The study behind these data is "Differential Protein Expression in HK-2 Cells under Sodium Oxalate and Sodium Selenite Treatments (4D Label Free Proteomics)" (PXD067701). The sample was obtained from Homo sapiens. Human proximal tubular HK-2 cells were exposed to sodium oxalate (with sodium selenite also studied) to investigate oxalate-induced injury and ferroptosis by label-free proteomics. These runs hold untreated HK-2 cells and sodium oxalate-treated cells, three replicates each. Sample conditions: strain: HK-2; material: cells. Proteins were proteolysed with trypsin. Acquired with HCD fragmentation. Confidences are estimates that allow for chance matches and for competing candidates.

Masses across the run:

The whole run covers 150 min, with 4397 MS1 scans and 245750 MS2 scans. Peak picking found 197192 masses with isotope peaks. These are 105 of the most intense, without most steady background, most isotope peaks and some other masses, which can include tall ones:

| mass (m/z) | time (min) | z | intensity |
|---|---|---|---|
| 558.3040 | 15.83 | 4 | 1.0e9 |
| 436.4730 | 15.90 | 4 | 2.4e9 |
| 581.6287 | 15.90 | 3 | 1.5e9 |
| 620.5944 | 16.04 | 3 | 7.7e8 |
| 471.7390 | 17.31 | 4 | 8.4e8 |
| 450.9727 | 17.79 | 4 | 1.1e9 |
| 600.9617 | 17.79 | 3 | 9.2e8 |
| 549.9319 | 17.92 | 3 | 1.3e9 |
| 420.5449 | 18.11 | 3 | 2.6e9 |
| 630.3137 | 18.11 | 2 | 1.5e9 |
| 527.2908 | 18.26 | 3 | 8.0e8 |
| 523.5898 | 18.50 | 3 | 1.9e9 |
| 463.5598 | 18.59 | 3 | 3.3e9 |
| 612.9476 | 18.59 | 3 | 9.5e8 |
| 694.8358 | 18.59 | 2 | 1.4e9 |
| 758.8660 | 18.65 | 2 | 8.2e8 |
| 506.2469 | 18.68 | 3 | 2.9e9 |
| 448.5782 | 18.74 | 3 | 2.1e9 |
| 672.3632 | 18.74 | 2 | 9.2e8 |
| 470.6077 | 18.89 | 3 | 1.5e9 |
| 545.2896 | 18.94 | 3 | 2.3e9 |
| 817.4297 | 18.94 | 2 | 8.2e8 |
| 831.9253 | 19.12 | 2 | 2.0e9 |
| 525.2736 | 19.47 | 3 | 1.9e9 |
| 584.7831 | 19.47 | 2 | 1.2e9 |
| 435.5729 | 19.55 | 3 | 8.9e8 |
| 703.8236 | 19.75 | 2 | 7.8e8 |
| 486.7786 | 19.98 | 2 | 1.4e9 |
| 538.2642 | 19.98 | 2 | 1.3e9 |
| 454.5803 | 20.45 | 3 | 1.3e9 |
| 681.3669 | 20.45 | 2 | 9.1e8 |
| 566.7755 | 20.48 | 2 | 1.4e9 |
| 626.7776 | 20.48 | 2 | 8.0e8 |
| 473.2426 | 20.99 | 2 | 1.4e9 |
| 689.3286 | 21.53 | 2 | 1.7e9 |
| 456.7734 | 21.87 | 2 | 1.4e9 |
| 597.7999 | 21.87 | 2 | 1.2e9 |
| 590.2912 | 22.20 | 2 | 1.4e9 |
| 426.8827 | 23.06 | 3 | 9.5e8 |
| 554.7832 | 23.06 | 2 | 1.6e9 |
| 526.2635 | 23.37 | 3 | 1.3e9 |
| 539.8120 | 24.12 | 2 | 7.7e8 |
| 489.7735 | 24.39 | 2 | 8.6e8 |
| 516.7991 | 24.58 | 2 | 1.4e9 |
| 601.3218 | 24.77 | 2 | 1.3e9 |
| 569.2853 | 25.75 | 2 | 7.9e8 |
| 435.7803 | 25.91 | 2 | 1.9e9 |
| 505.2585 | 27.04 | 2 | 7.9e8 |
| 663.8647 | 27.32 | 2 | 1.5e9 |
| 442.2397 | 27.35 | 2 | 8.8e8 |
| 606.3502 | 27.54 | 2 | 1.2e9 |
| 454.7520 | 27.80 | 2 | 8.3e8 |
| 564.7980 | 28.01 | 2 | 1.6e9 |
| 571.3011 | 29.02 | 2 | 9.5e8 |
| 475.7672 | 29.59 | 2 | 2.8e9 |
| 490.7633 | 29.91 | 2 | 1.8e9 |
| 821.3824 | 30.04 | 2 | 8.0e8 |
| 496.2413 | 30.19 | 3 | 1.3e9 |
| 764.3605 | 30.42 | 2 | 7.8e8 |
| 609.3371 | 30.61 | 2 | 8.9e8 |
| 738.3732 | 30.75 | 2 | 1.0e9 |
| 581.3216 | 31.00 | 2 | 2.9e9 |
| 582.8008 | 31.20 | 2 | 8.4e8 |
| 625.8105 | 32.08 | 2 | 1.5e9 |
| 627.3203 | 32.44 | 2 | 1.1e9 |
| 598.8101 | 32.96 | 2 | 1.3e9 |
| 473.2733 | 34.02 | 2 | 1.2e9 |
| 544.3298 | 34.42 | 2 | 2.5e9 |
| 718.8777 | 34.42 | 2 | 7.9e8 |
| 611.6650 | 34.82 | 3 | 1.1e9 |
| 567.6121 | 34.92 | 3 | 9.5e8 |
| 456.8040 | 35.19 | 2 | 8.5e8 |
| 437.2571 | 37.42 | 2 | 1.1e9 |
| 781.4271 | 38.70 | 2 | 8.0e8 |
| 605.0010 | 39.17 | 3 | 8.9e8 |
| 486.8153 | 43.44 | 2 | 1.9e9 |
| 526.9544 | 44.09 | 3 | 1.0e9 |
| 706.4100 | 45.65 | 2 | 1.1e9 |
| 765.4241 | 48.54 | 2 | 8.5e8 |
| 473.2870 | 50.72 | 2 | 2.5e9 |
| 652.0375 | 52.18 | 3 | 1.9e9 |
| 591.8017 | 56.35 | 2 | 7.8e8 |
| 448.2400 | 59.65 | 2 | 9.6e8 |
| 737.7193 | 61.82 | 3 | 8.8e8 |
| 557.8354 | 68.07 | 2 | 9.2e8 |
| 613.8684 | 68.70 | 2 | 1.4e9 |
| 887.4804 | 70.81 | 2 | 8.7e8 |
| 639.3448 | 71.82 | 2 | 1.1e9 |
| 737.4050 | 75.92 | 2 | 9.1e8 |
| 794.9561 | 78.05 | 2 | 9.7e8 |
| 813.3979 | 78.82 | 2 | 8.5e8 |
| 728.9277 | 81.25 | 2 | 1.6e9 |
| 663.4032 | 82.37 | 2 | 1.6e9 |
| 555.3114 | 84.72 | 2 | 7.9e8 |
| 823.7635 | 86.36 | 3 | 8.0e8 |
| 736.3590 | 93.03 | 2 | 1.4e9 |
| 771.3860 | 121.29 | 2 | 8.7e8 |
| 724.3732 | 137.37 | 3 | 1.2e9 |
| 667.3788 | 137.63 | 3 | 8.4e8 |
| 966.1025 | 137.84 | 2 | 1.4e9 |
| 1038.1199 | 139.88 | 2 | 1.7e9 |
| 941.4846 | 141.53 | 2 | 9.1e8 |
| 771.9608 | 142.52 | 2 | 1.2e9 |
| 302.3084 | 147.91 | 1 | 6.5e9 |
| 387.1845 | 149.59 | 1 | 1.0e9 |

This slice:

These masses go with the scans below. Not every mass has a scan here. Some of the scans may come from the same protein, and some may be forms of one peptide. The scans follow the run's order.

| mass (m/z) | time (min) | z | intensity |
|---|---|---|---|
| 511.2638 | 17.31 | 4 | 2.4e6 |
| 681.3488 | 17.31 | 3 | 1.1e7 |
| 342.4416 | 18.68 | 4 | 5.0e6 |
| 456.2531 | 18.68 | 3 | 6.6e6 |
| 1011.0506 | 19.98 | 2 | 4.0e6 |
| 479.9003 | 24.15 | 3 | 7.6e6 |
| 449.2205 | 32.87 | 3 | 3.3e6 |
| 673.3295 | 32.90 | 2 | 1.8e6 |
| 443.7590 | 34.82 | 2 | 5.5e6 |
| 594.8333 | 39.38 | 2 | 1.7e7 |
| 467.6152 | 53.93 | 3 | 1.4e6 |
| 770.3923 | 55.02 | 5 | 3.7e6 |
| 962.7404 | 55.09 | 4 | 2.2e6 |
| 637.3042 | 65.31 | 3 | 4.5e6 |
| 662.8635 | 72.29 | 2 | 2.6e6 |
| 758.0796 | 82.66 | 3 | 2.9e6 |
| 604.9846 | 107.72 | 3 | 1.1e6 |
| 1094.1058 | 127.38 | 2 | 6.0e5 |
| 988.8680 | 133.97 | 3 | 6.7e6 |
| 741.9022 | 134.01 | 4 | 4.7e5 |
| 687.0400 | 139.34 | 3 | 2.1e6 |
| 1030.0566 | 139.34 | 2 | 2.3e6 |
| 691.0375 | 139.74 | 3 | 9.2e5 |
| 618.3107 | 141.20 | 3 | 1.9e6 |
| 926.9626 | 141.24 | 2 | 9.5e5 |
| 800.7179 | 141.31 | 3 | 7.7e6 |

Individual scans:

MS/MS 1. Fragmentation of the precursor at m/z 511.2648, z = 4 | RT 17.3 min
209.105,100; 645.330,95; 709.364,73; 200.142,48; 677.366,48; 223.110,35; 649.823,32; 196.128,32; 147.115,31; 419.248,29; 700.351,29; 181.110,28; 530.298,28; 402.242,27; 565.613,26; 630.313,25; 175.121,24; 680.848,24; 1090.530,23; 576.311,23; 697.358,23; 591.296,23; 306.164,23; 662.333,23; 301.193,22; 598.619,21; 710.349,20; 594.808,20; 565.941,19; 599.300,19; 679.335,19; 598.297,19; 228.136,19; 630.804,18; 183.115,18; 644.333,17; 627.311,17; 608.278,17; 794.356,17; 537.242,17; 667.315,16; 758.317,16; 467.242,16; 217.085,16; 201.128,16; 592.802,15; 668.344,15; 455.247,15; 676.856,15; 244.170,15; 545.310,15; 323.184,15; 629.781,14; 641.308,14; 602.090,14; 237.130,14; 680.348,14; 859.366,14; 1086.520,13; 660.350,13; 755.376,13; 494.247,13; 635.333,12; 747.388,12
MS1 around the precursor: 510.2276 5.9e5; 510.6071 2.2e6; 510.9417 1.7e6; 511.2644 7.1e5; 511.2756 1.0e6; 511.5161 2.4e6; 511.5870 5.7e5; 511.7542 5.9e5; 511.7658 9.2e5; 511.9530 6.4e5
Candidates:
1. HAPINSAQHLDNVDQTGPK, 0.99
Labelled peaks: 209.105 b2; 645.330 y6; 649.823 b12(2+); 147.115 y1; 419.248 b4; 181.110 a2; 530.298 y5; 402.242 y4; 306.164 b3; 301.193 y3; 627.311 y6-18; 592.802 b11(2+); 244.170 y2; 641.308 b12-17(2+); 755.376 y14(2+)

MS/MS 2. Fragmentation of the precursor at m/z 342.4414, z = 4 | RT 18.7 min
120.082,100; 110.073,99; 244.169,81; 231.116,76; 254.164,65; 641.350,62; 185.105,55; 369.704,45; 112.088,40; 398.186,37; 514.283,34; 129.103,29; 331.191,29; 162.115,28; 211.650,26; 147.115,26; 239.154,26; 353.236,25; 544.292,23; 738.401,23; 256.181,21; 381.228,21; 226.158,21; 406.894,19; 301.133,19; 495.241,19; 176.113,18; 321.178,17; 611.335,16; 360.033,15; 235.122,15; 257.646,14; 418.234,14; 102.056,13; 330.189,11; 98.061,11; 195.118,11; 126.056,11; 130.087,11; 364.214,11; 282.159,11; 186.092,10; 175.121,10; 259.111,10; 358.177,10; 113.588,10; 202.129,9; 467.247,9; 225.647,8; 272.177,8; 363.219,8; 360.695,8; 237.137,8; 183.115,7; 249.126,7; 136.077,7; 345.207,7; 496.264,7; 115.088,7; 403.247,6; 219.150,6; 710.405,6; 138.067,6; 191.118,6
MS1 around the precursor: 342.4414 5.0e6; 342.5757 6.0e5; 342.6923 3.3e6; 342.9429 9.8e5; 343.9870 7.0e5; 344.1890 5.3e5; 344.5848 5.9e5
Candidates:
1. EFVRPPPYHPK, 0.99
Labelled peaks: 120.082 imm. F; 110.073 imm. H; 244.169 y2; 254.164 internal RP; 641.350 y5; 369.704 y6(2+); 112.088 imm. R-17; 398.186 internal PYH; 514.283 b4-18; 129.103 y1-18; 331.191 y8(3+); 147.115 y1; 353.236 internal VRP; 544.292 y4; 738.401 y6; 256.181 internal VR; 381.228 y3; 226.158 y2-18; 301.133 internal YH; 495.241 internal PPYH; 321.178 y5(2+); 611.335 b5-18; 235.122 internal HP; 257.646 b4-18(2+); 418.234 y7(2+); 102.056 a1; 130.087 y1-17; 364.214 y9(3+); 259.111 b2-18; 358.177 b3-18; 363.219 y3-18; 249.126 a2; 136.077 imm. Y; 403.247 internal FVR; 191.118 y3(2+)

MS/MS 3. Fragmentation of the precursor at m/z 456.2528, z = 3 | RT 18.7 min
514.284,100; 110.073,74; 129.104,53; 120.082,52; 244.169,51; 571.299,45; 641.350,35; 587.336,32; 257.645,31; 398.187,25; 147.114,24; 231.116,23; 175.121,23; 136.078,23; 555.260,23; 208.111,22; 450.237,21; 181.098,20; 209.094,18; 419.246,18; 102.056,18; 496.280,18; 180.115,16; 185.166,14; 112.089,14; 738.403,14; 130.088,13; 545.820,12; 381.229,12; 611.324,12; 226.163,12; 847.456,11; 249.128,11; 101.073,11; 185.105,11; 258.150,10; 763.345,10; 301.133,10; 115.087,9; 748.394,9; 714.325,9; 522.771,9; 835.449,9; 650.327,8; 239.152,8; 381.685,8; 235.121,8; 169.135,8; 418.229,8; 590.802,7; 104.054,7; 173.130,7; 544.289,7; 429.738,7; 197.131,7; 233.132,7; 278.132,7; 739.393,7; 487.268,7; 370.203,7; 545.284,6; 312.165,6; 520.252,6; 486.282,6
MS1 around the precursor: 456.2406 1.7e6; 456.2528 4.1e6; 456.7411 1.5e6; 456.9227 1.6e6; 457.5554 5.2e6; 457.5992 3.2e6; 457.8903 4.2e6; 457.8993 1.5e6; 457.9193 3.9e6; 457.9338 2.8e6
The same neutral mass as scan 2, at another charge and at about the same time. Shared peaks include that scan's y1, y2, y3, y4, y5, y6 and y7(2+).
Candidates:
1. EFVRPPPYHPK, 0.99
Labelled peaks: 514.284 b4-18; 110.073 imm. H; 129.104 y1-18; 120.082 imm. F; 244.169 y2; 641.350 y5; 257.645 b4-18(2+); 398.187 internal PYH; 147.114 y1; 136.078 imm. Y; 450.237 prec-18(3+); 102.056 a1; 496.280 y8(2+); 112.089 imm. R-17; 738.403 y6; 130.088 y1-17; 545.820 y9(2+); 381.229 y3; 611.324 b5-18; 249.128 a2; 301.133 internal YH; 835.449 y7; 235.121 internal HP; 418.229 y7(2+); 544.289 y4

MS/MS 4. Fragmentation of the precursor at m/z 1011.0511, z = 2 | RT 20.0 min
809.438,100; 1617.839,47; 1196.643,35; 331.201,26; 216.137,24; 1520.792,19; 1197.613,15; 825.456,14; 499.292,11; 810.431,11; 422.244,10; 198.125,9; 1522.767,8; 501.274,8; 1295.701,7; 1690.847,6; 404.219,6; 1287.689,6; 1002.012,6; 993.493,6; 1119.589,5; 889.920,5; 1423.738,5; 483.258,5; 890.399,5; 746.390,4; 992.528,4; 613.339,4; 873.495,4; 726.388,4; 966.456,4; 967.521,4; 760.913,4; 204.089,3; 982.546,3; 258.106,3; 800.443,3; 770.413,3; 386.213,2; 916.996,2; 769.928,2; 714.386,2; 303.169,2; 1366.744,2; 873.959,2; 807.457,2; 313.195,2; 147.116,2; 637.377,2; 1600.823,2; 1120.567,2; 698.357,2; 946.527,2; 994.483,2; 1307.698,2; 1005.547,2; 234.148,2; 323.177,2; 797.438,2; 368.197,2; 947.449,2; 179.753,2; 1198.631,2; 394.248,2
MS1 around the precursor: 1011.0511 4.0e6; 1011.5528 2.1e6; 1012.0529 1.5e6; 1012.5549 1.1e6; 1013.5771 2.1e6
Candidates:
1. TSSKPPGAVPSNALTNPAPSK, 0.99
Labelled peaks: 809.438 y17(2+); 1617.839 y17; 1196.643 y12; 331.201 y3; 216.137 y2-18; 1520.792 y16; 825.456 b9; 499.292 y5; 810.431 b17(2+); 422.244 internal PPGAV; 1522.767 b16; 501.274 b5; 1295.701 y13; 404.219 b4; 1423.738 y15; 483.258 b5-18; 992.528 b11-17; 613.339 y6; 873.495 y18(2+); 726.388 b8; 760.913 y16(2+); 258.106 b3-18; 800.443 y17-18(2+); 386.213 b4-18; 916.996 y19(2+); 714.386 y7; 303.169 internal SSK; 1366.744 y14; 807.457 b9-18; 313.195 y3-18; 147.116 y1; 1600.823 y17-17; 1307.698 b14; 234.148 y2; 323.177 internal PPGA

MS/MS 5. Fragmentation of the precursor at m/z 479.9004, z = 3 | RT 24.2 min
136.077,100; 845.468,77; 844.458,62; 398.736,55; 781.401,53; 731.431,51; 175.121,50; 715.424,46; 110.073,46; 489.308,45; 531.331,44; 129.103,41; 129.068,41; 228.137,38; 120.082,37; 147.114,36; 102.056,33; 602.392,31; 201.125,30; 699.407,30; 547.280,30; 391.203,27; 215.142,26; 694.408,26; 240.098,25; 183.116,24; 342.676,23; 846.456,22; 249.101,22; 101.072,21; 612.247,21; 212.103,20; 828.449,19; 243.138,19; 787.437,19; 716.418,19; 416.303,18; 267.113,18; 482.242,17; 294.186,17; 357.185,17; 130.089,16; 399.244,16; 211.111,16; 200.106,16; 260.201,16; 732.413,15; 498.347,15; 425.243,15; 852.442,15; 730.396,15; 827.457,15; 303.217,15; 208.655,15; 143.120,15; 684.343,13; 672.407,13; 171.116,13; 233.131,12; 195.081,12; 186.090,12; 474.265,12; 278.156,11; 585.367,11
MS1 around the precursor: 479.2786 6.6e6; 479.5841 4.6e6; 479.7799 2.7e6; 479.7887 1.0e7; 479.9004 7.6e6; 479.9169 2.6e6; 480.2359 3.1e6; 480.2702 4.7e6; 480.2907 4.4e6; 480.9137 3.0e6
Candidates:
1. EQEAQAPHWWR, 0.99
Labelled peaks: 781.401 y5; 175.121 y1; 110.073 imm. H; 102.056 a1; 547.280 y3; 391.203 y5(2+); 240.098 b2-18; 342.676 y4(2+); 101.072 imm. Q; 482.242 y7-17(2+); 852.442 y6; 684.343 y4

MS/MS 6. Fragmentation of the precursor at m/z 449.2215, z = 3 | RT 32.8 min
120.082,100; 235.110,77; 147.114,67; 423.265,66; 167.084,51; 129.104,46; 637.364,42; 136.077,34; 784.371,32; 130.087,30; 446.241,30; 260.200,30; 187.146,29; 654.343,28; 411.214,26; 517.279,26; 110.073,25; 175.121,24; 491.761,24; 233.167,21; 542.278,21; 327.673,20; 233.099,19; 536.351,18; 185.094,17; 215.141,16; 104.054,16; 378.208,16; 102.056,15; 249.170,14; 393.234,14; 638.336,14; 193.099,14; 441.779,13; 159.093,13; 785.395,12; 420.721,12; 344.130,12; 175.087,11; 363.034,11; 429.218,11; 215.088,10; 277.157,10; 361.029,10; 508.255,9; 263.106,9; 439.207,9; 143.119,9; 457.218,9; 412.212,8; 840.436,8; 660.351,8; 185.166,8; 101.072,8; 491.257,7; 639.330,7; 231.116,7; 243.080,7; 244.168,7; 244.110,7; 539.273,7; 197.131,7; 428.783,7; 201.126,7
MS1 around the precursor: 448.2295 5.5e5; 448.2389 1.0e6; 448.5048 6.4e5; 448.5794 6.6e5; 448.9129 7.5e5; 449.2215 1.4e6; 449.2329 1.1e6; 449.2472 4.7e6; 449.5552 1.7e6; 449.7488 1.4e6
Candidates:
1. DFGWSVHAPSSR, 0.99
Labelled peaks: 120.082 imm. F; 235.110 a2; 446.241 y4; 654.343 y6; 517.279 y5; 110.073 imm. H; 175.121 y1; 542.278 y10(2+); 327.673 y6(2+); 159.093 imm. W; 420.721 y8(2+); 429.218 y4-17; 263.106 b2; 412.212 y8-17(2+); 840.436 y8

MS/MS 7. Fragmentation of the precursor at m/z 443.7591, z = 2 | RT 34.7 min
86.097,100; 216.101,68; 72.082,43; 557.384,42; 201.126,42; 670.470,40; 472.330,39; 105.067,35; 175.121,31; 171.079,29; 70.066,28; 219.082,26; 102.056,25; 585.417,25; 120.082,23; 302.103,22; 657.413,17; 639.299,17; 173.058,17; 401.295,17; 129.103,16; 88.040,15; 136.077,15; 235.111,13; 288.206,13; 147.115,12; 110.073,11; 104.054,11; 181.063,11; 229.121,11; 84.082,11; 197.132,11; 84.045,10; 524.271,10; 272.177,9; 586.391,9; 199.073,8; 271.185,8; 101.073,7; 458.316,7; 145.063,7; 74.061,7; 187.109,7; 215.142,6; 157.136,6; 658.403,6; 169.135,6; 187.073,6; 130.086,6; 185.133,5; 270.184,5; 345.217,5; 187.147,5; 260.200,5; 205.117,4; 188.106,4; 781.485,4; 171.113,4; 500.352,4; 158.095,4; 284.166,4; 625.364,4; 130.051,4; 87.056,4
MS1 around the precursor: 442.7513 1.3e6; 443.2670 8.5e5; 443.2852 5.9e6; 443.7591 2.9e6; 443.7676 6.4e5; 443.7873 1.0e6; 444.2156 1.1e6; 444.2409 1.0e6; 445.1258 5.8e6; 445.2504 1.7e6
Candidates:
1. EDGIALLR, 0.75
2. DIEQIIR, 0.20
Labelled peaks, taking the likeliest candidate: 86.097 imm. L/I; 472.330 y4; 175.121 y1; 102.056 a1; 585.417 y5; 302.103 b3; 401.295 y3; 88.040 imm. D; 288.206 y2; 84.045 imm. E-18; 158.095 y1-17

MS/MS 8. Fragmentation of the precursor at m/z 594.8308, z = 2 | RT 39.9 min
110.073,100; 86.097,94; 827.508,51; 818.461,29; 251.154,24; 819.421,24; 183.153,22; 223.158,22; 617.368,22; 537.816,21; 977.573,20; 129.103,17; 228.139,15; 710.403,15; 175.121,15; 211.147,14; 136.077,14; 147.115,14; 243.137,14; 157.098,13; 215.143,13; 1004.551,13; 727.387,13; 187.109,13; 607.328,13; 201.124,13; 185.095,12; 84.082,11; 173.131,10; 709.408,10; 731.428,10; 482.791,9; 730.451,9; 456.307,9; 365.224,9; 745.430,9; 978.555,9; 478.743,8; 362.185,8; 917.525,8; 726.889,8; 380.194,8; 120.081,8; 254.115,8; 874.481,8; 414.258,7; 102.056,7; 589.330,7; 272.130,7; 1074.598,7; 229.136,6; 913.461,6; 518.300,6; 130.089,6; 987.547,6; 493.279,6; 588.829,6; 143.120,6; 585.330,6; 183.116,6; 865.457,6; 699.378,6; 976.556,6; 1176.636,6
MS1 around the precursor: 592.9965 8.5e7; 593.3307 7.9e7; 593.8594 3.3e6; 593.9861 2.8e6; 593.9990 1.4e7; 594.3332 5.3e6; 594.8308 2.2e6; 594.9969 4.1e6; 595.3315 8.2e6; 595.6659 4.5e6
Candidates:
1. SPSVSFQPLAR, 0.90
Labelled peaks: 86.097 imm. L/I; 818.461 y7; 175.121 y1; 157.098 a2; 1004.551 y9; 185.095 b2; 731.428 y6; 917.525 y8; 120.081 imm. F; 254.115 b3-18; 272.130 b3; 229.136 y2-17; 987.547 y9-17

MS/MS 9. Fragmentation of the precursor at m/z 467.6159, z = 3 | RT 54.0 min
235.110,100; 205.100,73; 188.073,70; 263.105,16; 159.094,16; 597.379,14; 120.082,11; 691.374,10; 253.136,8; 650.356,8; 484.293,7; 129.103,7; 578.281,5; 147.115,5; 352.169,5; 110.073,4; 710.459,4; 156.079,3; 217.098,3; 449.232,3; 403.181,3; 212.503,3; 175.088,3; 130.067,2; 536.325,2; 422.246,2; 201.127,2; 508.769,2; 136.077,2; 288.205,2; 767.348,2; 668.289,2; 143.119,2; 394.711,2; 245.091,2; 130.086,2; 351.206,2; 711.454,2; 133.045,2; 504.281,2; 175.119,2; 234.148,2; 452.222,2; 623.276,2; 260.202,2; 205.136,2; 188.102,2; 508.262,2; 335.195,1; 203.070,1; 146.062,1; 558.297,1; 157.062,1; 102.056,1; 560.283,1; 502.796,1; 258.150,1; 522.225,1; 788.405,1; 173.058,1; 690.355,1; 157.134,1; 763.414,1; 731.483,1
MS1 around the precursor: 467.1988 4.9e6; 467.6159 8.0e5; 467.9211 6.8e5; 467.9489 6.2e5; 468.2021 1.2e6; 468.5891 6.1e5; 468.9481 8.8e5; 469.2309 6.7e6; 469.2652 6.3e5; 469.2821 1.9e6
Candidates:
1. LRVDLILENTSK, 0.99
Labelled peaks: 159.094 y3-18(2+); 597.379 b5; 691.374 y6; 484.293 b4; 129.103 y1-18; 578.281 y5; 147.115 y1; 710.459 b6; 449.232 y4; 130.086 y1-17; 234.148 y2; 508.262 y9-17(2+); 335.195 y3; 102.056 imm. E; 560.283 y5-18

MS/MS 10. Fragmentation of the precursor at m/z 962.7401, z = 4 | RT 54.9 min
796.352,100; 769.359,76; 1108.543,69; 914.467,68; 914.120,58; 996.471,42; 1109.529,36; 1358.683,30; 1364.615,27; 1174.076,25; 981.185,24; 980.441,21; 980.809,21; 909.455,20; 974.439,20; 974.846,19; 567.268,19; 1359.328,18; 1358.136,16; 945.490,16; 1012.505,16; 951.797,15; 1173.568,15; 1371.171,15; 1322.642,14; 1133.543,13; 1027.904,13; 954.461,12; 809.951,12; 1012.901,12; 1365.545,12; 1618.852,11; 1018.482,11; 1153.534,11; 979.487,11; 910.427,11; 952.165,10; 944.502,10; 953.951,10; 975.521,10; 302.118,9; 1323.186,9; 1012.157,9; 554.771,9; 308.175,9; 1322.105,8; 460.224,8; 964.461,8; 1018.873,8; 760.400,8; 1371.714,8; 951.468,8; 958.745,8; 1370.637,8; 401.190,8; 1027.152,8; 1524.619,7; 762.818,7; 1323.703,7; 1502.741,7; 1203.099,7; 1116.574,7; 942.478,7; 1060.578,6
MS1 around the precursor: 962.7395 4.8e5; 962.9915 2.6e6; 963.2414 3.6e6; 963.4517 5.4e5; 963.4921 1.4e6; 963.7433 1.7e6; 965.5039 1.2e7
Candidates:
1. TSDRPPDPLEPPSLPAERPGPPTPAAAHSIPYNSC[Carbamidomethyl]R, 0.90
Labelled peaks: 796.352 y6; 769.359 b7; 1108.543 b10; 914.120 y26(3+); 996.471 y8; 1174.076 y22(2+) 13C; 567.268 y9(2+); 951.797 b28(3+) 13C; 1173.568 y22(2+); 1133.543 y9; 979.487 b9; 554.771 b10(2+); 460.224 b4; 951.468 b28(3+); 1502.741 b14; 1203.099 b23(2+)

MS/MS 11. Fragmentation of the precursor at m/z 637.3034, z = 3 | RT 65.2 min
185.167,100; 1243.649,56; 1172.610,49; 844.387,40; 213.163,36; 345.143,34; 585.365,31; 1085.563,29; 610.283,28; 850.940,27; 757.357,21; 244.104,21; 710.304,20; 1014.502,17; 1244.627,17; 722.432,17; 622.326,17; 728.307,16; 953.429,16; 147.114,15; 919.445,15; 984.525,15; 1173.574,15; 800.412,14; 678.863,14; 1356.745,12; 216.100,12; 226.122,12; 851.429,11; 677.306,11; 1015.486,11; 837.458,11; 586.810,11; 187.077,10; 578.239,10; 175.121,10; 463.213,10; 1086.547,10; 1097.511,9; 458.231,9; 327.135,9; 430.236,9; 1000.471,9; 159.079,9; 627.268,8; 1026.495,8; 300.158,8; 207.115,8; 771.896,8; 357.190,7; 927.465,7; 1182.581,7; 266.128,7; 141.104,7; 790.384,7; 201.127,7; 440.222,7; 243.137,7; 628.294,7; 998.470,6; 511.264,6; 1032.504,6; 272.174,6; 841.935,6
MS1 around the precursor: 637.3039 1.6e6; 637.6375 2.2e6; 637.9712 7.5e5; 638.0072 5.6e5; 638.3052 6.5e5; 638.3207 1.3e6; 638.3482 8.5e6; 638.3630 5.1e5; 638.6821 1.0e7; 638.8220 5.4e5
Candidates:
1. HQETMTPAGLSFFQC[Carbamidomethyl]R, 0.99
Labelled peaks: 844.387 y6; 610.283 y4; 757.357 y5; 710.304 b6-18; 1014.502 y8; 728.307 b6; 953.429 b9; 175.121 y1; 463.213 y3; 627.268 b5; 1182.581 y10; 266.128 b2

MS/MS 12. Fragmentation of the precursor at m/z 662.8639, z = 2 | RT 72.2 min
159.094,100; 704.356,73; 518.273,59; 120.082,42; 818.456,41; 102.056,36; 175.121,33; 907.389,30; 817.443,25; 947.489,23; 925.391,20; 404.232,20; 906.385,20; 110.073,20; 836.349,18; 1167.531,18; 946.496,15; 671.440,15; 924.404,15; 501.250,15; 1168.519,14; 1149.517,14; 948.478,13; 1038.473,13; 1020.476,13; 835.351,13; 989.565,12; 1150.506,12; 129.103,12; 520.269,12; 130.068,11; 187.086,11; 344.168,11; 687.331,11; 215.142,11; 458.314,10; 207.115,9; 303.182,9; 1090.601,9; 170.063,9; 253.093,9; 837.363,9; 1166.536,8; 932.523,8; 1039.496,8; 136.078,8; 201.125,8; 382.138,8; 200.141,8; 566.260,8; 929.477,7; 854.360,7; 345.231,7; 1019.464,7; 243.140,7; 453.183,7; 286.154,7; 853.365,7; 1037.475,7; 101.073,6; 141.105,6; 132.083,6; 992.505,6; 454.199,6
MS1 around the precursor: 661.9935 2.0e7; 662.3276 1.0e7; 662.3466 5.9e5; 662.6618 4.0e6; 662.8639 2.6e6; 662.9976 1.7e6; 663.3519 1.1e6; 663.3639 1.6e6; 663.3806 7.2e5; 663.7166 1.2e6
Candidates:
1. FSTGNFNVLAVR, 0.80
2. another sequence or form, 0.20
Labelled peaks: 120.082 imm. F; 175.121 y1; 671.440 y6; 989.565 y9; 458.314 y4; 207.115 a2; 1090.601 y10; 932.523 y8; 345.231 y3

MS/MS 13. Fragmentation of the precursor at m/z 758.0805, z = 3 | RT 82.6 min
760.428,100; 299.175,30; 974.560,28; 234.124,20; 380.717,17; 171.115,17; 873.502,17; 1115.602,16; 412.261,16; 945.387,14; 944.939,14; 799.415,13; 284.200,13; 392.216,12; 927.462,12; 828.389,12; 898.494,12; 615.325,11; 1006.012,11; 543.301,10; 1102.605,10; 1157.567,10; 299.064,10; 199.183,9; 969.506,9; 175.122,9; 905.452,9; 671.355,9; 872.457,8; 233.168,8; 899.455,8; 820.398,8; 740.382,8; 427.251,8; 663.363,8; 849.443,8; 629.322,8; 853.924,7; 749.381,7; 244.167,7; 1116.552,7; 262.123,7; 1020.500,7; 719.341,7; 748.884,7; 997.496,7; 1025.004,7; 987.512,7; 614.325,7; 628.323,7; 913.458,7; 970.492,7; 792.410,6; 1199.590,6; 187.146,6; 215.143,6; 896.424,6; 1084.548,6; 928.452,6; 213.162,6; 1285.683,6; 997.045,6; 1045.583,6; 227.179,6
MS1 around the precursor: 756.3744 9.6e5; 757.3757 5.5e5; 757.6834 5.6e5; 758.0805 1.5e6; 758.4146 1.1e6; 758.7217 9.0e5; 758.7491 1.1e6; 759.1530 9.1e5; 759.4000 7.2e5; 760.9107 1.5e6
Candidates:
1. AVQLMQQVASNGATLPSALSASK, 0.99
Labelled peaks: 760.428 y8; 299.175 b3; 974.560 y10; 380.717 y8(2+); 171.115 b2; 873.502 y9; 412.261 b4; 799.415 b7; 392.216 y4; 898.494 b8; 543.301 b5; 1102.605 y12; 969.506 b9; 671.355 b6; 663.363 y7; 987.512 y20(2+); 792.410 y17-18(2+); 1285.683 y14-18; 1045.583 y11

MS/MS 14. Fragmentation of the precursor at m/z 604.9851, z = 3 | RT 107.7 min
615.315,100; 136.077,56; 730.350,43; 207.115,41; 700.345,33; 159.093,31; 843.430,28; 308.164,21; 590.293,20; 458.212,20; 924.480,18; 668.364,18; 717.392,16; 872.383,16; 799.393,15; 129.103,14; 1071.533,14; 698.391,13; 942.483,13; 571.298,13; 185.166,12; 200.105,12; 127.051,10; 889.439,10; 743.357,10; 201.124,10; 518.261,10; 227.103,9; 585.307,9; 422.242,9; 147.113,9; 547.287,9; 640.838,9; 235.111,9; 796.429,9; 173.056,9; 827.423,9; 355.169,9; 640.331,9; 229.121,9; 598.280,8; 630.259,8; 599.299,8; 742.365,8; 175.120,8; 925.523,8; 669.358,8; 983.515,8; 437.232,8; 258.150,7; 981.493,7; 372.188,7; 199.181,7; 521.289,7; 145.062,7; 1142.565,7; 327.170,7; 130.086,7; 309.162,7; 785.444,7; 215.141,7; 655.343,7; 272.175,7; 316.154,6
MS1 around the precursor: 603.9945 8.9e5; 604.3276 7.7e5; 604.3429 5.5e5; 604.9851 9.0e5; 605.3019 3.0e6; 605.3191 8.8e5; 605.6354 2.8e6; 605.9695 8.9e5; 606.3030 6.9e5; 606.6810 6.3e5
Candidates:
1. AYWLHAFPELYFQK, 0.99
Labelled peaks: 136.077 imm. Y; 207.115 a2; 159.093 imm. W; 924.480 y7; 129.103 y1-18; 1071.533 y8; 698.391 y5; 889.439 b7; 585.307 y4; 422.242 y3; 147.113 y1; 640.838 y10(2+) 13C; 235.111 b2; 827.423 y6; 640.331 y10(2+); 599.299 prec-17(3+); 742.365 b6; 437.232 internal WLH; 258.150 y2-17; 327.170 b5-18(2+); 130.086 y1-17

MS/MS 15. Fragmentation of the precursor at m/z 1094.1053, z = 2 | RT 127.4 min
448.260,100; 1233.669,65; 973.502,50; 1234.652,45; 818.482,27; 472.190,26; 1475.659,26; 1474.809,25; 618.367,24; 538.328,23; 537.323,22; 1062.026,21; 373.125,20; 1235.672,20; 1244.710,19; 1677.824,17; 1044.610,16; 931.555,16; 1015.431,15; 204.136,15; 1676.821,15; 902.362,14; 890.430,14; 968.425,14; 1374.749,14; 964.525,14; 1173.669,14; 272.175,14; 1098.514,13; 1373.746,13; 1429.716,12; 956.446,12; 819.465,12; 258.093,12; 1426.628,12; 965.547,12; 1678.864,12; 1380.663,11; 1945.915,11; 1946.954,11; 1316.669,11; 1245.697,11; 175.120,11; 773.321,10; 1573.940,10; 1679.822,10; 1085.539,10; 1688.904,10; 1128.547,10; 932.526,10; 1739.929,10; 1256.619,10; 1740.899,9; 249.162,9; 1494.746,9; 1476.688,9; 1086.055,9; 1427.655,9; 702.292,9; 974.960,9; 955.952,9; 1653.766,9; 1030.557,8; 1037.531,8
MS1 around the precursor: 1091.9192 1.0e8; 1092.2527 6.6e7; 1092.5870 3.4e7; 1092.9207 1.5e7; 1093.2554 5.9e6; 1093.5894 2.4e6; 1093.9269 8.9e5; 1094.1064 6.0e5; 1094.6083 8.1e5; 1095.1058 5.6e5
Candidates:
1. KIPC[Carbamidomethyl]DVTEAEIISLGLPFGK, 0.99
Labelled peaks: 448.260 y4; 973.502 y18(2+); 818.482 y8; 1474.809 y14; 618.367 y6; 1244.710 y12; 931.555 y9; 204.136 y2; 1374.749 y13 13C; 1173.669 y11; 1373.746 y13; 1688.904 y16; 1739.929 b16; 1256.619 b11

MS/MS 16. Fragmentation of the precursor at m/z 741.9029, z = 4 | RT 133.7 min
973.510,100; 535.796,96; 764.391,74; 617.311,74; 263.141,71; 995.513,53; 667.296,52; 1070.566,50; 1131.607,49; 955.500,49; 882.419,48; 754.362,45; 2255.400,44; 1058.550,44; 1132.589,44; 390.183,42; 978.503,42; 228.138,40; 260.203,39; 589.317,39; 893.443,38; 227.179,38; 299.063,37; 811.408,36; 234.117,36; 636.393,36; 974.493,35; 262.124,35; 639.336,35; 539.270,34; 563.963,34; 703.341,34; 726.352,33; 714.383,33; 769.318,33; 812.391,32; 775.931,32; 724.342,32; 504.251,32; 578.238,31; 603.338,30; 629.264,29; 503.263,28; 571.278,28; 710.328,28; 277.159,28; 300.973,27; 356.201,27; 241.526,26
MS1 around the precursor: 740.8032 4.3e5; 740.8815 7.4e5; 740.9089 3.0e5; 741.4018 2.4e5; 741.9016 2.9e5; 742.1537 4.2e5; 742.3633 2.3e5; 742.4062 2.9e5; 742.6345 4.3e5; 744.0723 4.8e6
Candidates:
1. NFQNIFPPSATLHLSNIPPSVTVDDLK, 0.60
2. another sequence or form, 0.40
Labelled peaks: 973.510 y9; 535.796 y10(2+); 764.391 b6; 617.311 b5; 995.513 y19-17(2+); 1070.566 y10; 955.500 y9-18; 390.183 b3; 260.203 y2; 589.317 y5; 262.124 b2; 503.263 internal FQNI

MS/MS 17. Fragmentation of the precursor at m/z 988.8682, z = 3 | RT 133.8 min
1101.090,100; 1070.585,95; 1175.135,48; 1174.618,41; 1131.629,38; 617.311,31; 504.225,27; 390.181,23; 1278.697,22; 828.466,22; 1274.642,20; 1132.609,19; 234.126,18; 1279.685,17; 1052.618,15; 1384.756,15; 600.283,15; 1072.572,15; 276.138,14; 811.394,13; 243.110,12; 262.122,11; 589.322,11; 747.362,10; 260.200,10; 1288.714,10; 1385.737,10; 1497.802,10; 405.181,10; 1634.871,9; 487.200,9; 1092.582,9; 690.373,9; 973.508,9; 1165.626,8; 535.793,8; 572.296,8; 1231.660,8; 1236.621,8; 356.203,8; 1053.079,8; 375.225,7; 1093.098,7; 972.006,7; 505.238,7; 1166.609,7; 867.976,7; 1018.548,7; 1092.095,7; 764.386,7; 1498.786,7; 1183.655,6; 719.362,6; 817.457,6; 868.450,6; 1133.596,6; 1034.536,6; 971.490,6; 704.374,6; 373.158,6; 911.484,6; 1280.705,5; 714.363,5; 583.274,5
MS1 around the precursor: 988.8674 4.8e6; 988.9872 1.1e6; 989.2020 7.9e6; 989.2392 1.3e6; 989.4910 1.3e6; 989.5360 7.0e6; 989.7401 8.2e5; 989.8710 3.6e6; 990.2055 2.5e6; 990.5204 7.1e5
Candidates:
1. NFQNIFPPSATLHLSNIPPSVTVDDLK, 0.99
Labelled peaks: 1101.090 y21(2+); 1070.585 y10; 1174.618 y22(2+); 617.311 b5; 504.225 b4; 390.181 b3; 234.126 a2; 1279.685 y12-18; 1384.756 y13; 600.283 b5-17; 276.138 internal FQ; 243.110 internal QN; 262.122 b2; 589.322 y5; 747.362 b6-17; 260.200 y2; 1497.802 y14; 1634.871 y15; 487.200 b4-17; 1092.582 y21-17(2+); 690.373 y6; 973.508 y9; 1165.626 y11-18; 535.793 y10(2+); 572.296 y5-17; 375.225 y3; 1166.609 y11-17; 1092.095 y21-18(2+); 764.386 b6; 1183.655 y11; 373.158 b3-17; 1280.705 y12-17

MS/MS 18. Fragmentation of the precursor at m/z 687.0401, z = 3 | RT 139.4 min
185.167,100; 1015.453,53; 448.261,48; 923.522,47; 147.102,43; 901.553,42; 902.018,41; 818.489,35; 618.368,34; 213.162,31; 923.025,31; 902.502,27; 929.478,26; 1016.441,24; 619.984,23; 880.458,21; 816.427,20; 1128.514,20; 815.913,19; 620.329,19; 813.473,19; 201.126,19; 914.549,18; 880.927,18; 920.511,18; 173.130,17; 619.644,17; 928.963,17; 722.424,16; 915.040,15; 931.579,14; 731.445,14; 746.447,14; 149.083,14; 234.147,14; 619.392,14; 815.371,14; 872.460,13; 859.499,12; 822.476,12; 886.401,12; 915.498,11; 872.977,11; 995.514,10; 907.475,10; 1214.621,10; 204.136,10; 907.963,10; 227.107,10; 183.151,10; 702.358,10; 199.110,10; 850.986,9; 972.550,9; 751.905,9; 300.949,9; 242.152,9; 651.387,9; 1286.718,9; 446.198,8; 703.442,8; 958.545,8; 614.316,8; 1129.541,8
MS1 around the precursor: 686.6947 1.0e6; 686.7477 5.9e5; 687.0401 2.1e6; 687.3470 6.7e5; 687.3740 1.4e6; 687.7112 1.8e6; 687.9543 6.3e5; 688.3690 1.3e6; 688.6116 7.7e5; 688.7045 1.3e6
Compared with scan 15, the neutral mass is about 128.10 Da lighter. Recurring here: scan 15's y2, y4, y6 and y8.
Candidates:
1. IPC[Carbamidomethyl]DVTEAEIISLGLPFGK, 0.99
Labelled peaks: 1015.453 b9; 448.261 y4; 818.489 y8; 618.368 y6; 914.549 y9-17; 931.579 y9; 731.445 y7; 815.371 b7; 886.401 b8; 204.136 y2; 183.151 a2

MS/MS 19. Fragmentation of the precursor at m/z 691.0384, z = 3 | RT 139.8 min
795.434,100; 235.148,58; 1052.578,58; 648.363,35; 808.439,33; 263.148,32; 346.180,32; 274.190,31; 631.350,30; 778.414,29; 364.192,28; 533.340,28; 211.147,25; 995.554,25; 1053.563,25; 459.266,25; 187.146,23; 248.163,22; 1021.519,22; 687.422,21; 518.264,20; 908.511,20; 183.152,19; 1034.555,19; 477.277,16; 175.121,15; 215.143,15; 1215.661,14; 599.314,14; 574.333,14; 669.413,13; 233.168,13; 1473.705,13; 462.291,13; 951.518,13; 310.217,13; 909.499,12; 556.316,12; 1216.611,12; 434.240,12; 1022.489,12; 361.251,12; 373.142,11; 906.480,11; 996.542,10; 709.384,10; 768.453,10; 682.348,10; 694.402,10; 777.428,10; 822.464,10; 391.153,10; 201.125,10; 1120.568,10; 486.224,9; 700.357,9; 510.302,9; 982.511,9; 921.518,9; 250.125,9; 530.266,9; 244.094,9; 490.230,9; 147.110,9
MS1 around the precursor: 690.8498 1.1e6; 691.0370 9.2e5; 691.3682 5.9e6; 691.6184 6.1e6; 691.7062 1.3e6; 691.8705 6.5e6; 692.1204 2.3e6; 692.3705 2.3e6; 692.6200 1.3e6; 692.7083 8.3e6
Candidates:
1. LAQEPLGLEVDQFLEDVR, 0.90
Labelled peaks: 274.190 y2; 631.350 y5; 778.414 y6; 1021.519 y8; 518.264 y4; 175.121 y1; 951.518 b9; 906.480 y7; 709.384 b7; 822.464 b8; 1120.568 y9

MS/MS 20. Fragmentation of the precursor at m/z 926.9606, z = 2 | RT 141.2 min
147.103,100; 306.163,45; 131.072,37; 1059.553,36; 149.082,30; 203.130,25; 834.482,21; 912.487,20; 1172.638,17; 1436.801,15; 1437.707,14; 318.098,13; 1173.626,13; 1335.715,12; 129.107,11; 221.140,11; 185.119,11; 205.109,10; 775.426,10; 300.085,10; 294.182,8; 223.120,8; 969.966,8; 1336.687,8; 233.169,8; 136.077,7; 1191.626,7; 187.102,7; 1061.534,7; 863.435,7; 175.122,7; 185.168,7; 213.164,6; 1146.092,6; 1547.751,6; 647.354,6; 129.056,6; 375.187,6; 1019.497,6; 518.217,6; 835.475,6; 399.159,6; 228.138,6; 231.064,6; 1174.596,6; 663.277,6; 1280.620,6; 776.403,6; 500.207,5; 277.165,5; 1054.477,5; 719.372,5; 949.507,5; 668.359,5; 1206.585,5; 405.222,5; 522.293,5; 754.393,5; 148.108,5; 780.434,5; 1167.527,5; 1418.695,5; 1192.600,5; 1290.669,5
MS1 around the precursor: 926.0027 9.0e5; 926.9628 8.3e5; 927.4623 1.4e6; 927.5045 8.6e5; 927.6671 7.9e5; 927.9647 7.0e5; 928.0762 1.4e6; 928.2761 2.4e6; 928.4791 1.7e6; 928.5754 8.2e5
Candidates:
1. DDSVTYIFHQLLDMR, 0.99
Labelled peaks: 306.163 y2; 1059.553 y8; 912.487 y7; 1172.638 y9; 318.098 b3; 1335.715 y10; 775.426 y6; 300.085 b3-18; 136.077 imm. Y; 175.122 y1; 1547.751 b13; 647.354 y5; 518.217 b5; 399.159 b4-18; 231.064 b2; 663.277 b6-18; 500.207 b5-18; 668.359 y10(2+)

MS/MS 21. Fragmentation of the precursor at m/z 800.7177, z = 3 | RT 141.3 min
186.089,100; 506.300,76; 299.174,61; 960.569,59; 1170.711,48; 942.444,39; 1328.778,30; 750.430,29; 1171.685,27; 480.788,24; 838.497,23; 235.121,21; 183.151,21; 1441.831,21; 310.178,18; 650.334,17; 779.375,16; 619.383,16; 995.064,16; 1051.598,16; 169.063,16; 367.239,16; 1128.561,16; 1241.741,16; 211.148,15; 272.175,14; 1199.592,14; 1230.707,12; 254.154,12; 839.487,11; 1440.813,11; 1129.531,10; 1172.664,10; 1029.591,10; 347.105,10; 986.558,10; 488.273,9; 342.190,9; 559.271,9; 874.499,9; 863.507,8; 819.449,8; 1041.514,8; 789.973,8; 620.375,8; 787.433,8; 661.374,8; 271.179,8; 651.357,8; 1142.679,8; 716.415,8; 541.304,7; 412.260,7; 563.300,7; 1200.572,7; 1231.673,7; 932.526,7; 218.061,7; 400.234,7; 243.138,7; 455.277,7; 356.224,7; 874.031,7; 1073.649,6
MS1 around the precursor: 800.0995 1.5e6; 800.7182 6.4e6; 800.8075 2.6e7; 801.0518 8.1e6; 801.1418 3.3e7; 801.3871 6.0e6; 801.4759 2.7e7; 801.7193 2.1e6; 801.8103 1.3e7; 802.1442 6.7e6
Candidates:
1. GC[Carbamidomethyl]ELVDLADEVASVYQ[Deamidated]SYQPR, 0.90
Labelled peaks: 942.444 y7; 650.334 y5; 779.375 y6; 272.175 y2; 1199.592 y10; 347.105 b3; 1041.514 y8; 563.300 y4; 1200.572 prec(2+); 218.061 b2; 400.234 y3

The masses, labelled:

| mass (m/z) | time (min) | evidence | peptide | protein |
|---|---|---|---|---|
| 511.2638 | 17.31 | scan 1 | HAPINSAQHLDNVDQTGPK | RRP8 |
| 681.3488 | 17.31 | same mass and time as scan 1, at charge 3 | HAPINSAQHLDNVDQTGPK | RRP8 |
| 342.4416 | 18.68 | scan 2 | EFVRPPPYHPK | MRPL38 |
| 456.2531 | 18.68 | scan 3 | EFVRPPPYHPK | MRPL38 |
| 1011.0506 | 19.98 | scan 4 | TSSKPPGAVPSNALTNPAPSK | MAVS |
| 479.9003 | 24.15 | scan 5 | EQEAQAPHWWR | MRPL38 |
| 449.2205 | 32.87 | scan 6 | DFGWSVHAPSSR | AURKA |
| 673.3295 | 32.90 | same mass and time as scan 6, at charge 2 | DFGWSVHAPSSR | AURKA |
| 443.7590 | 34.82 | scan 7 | EDGIALLR (uncertain) | ANAPC7, if the peptide is right |
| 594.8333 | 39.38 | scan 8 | SPSVSFQPLAR | MAVS |
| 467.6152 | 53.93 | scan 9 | LRVDLILENTSK | NOP53 |
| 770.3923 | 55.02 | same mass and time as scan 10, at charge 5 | TSDRPPDPLEPPSLPAERPGPPTPAAAHSIPYNSC[Carbamidomethyl]R | MAVS |
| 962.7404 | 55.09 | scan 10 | TSDRPPDPLEPPSLPAERPGPPTPAAAHSIPYNSC[Carbamidomethyl]R | MAVS |
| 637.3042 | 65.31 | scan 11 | HQETMTPAGLSFFQC[Carbamidomethyl]R | MRPL38 |
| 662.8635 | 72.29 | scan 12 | FSTGNFNVLAVR (uncertain) | TRAM1, if the peptide is right |
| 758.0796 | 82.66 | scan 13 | AVQLMQQVASNGATLPSALSASK | BAIAP2 |
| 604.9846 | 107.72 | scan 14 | AYWLHAFPELYFQK | TRAM1 |
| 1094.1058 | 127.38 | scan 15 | KIPC[Carbamidomethyl]DVTEAEIISLGLPFGK | PTBP3 |
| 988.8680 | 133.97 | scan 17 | NFQNIFPPSATLHLSNIPPSVTVDDLK | PTBP3 |
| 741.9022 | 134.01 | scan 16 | NFQNIFPPSATLHLSNIPPSVTVDDLK (uncertain) | PTBP3, if the peptide is right |
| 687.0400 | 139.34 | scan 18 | IPC[Carbamidomethyl]DVTEAEIISLGLPFGK | PTBP3 |
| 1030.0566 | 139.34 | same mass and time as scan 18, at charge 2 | IPC[Carbamidomethyl]DVTEAEIISLGLPFGK | PTBP3 |
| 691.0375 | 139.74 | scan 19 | LAQEPLGLEVDQFLEDVR | NOP53 |
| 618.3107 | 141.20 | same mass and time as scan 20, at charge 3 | DDSVTYIFHQLLDMR | MRPL38 |
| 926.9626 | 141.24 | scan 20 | DDSVTYIFHQLLDMR | MRPL38 |
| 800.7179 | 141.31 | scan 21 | GC[Carbamidomethyl]ELVDLADEVASVYQ[Deamidated]SYQPR | MAVS |

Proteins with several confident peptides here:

- Scans 2, 3, 5, 11 and 20: 4 peptides of Large ribosomal subunit protein mL38 (MRPL38, Q96DV4). These scans cover residues 62-72, 307-322, 324-338 and 343-353 of its 380 residues.
- Scans 4, 8, 10 and 21: 4 peptides of Mitochondrial antiviral-signaling protein (MAVS, Q7Z434). These scans cover residues 78-134, 222-232 and 328-348 of its 540 residues.
- Scans 9 and 19: 2 peptides of Ribosome biogenesis protein NOP53 (NOP53, Q9NZM5). These scans cover residues 51-68 and 116-127 of its 478 residues.
- Scans 15, 17 and 18: 3 peptides of Polypyrimidine tract-binding protein 3 (PTBP3, O95758). These scans cover residues 65-84 and 466-492 of its 552 residues. Scan 16 may belong here too.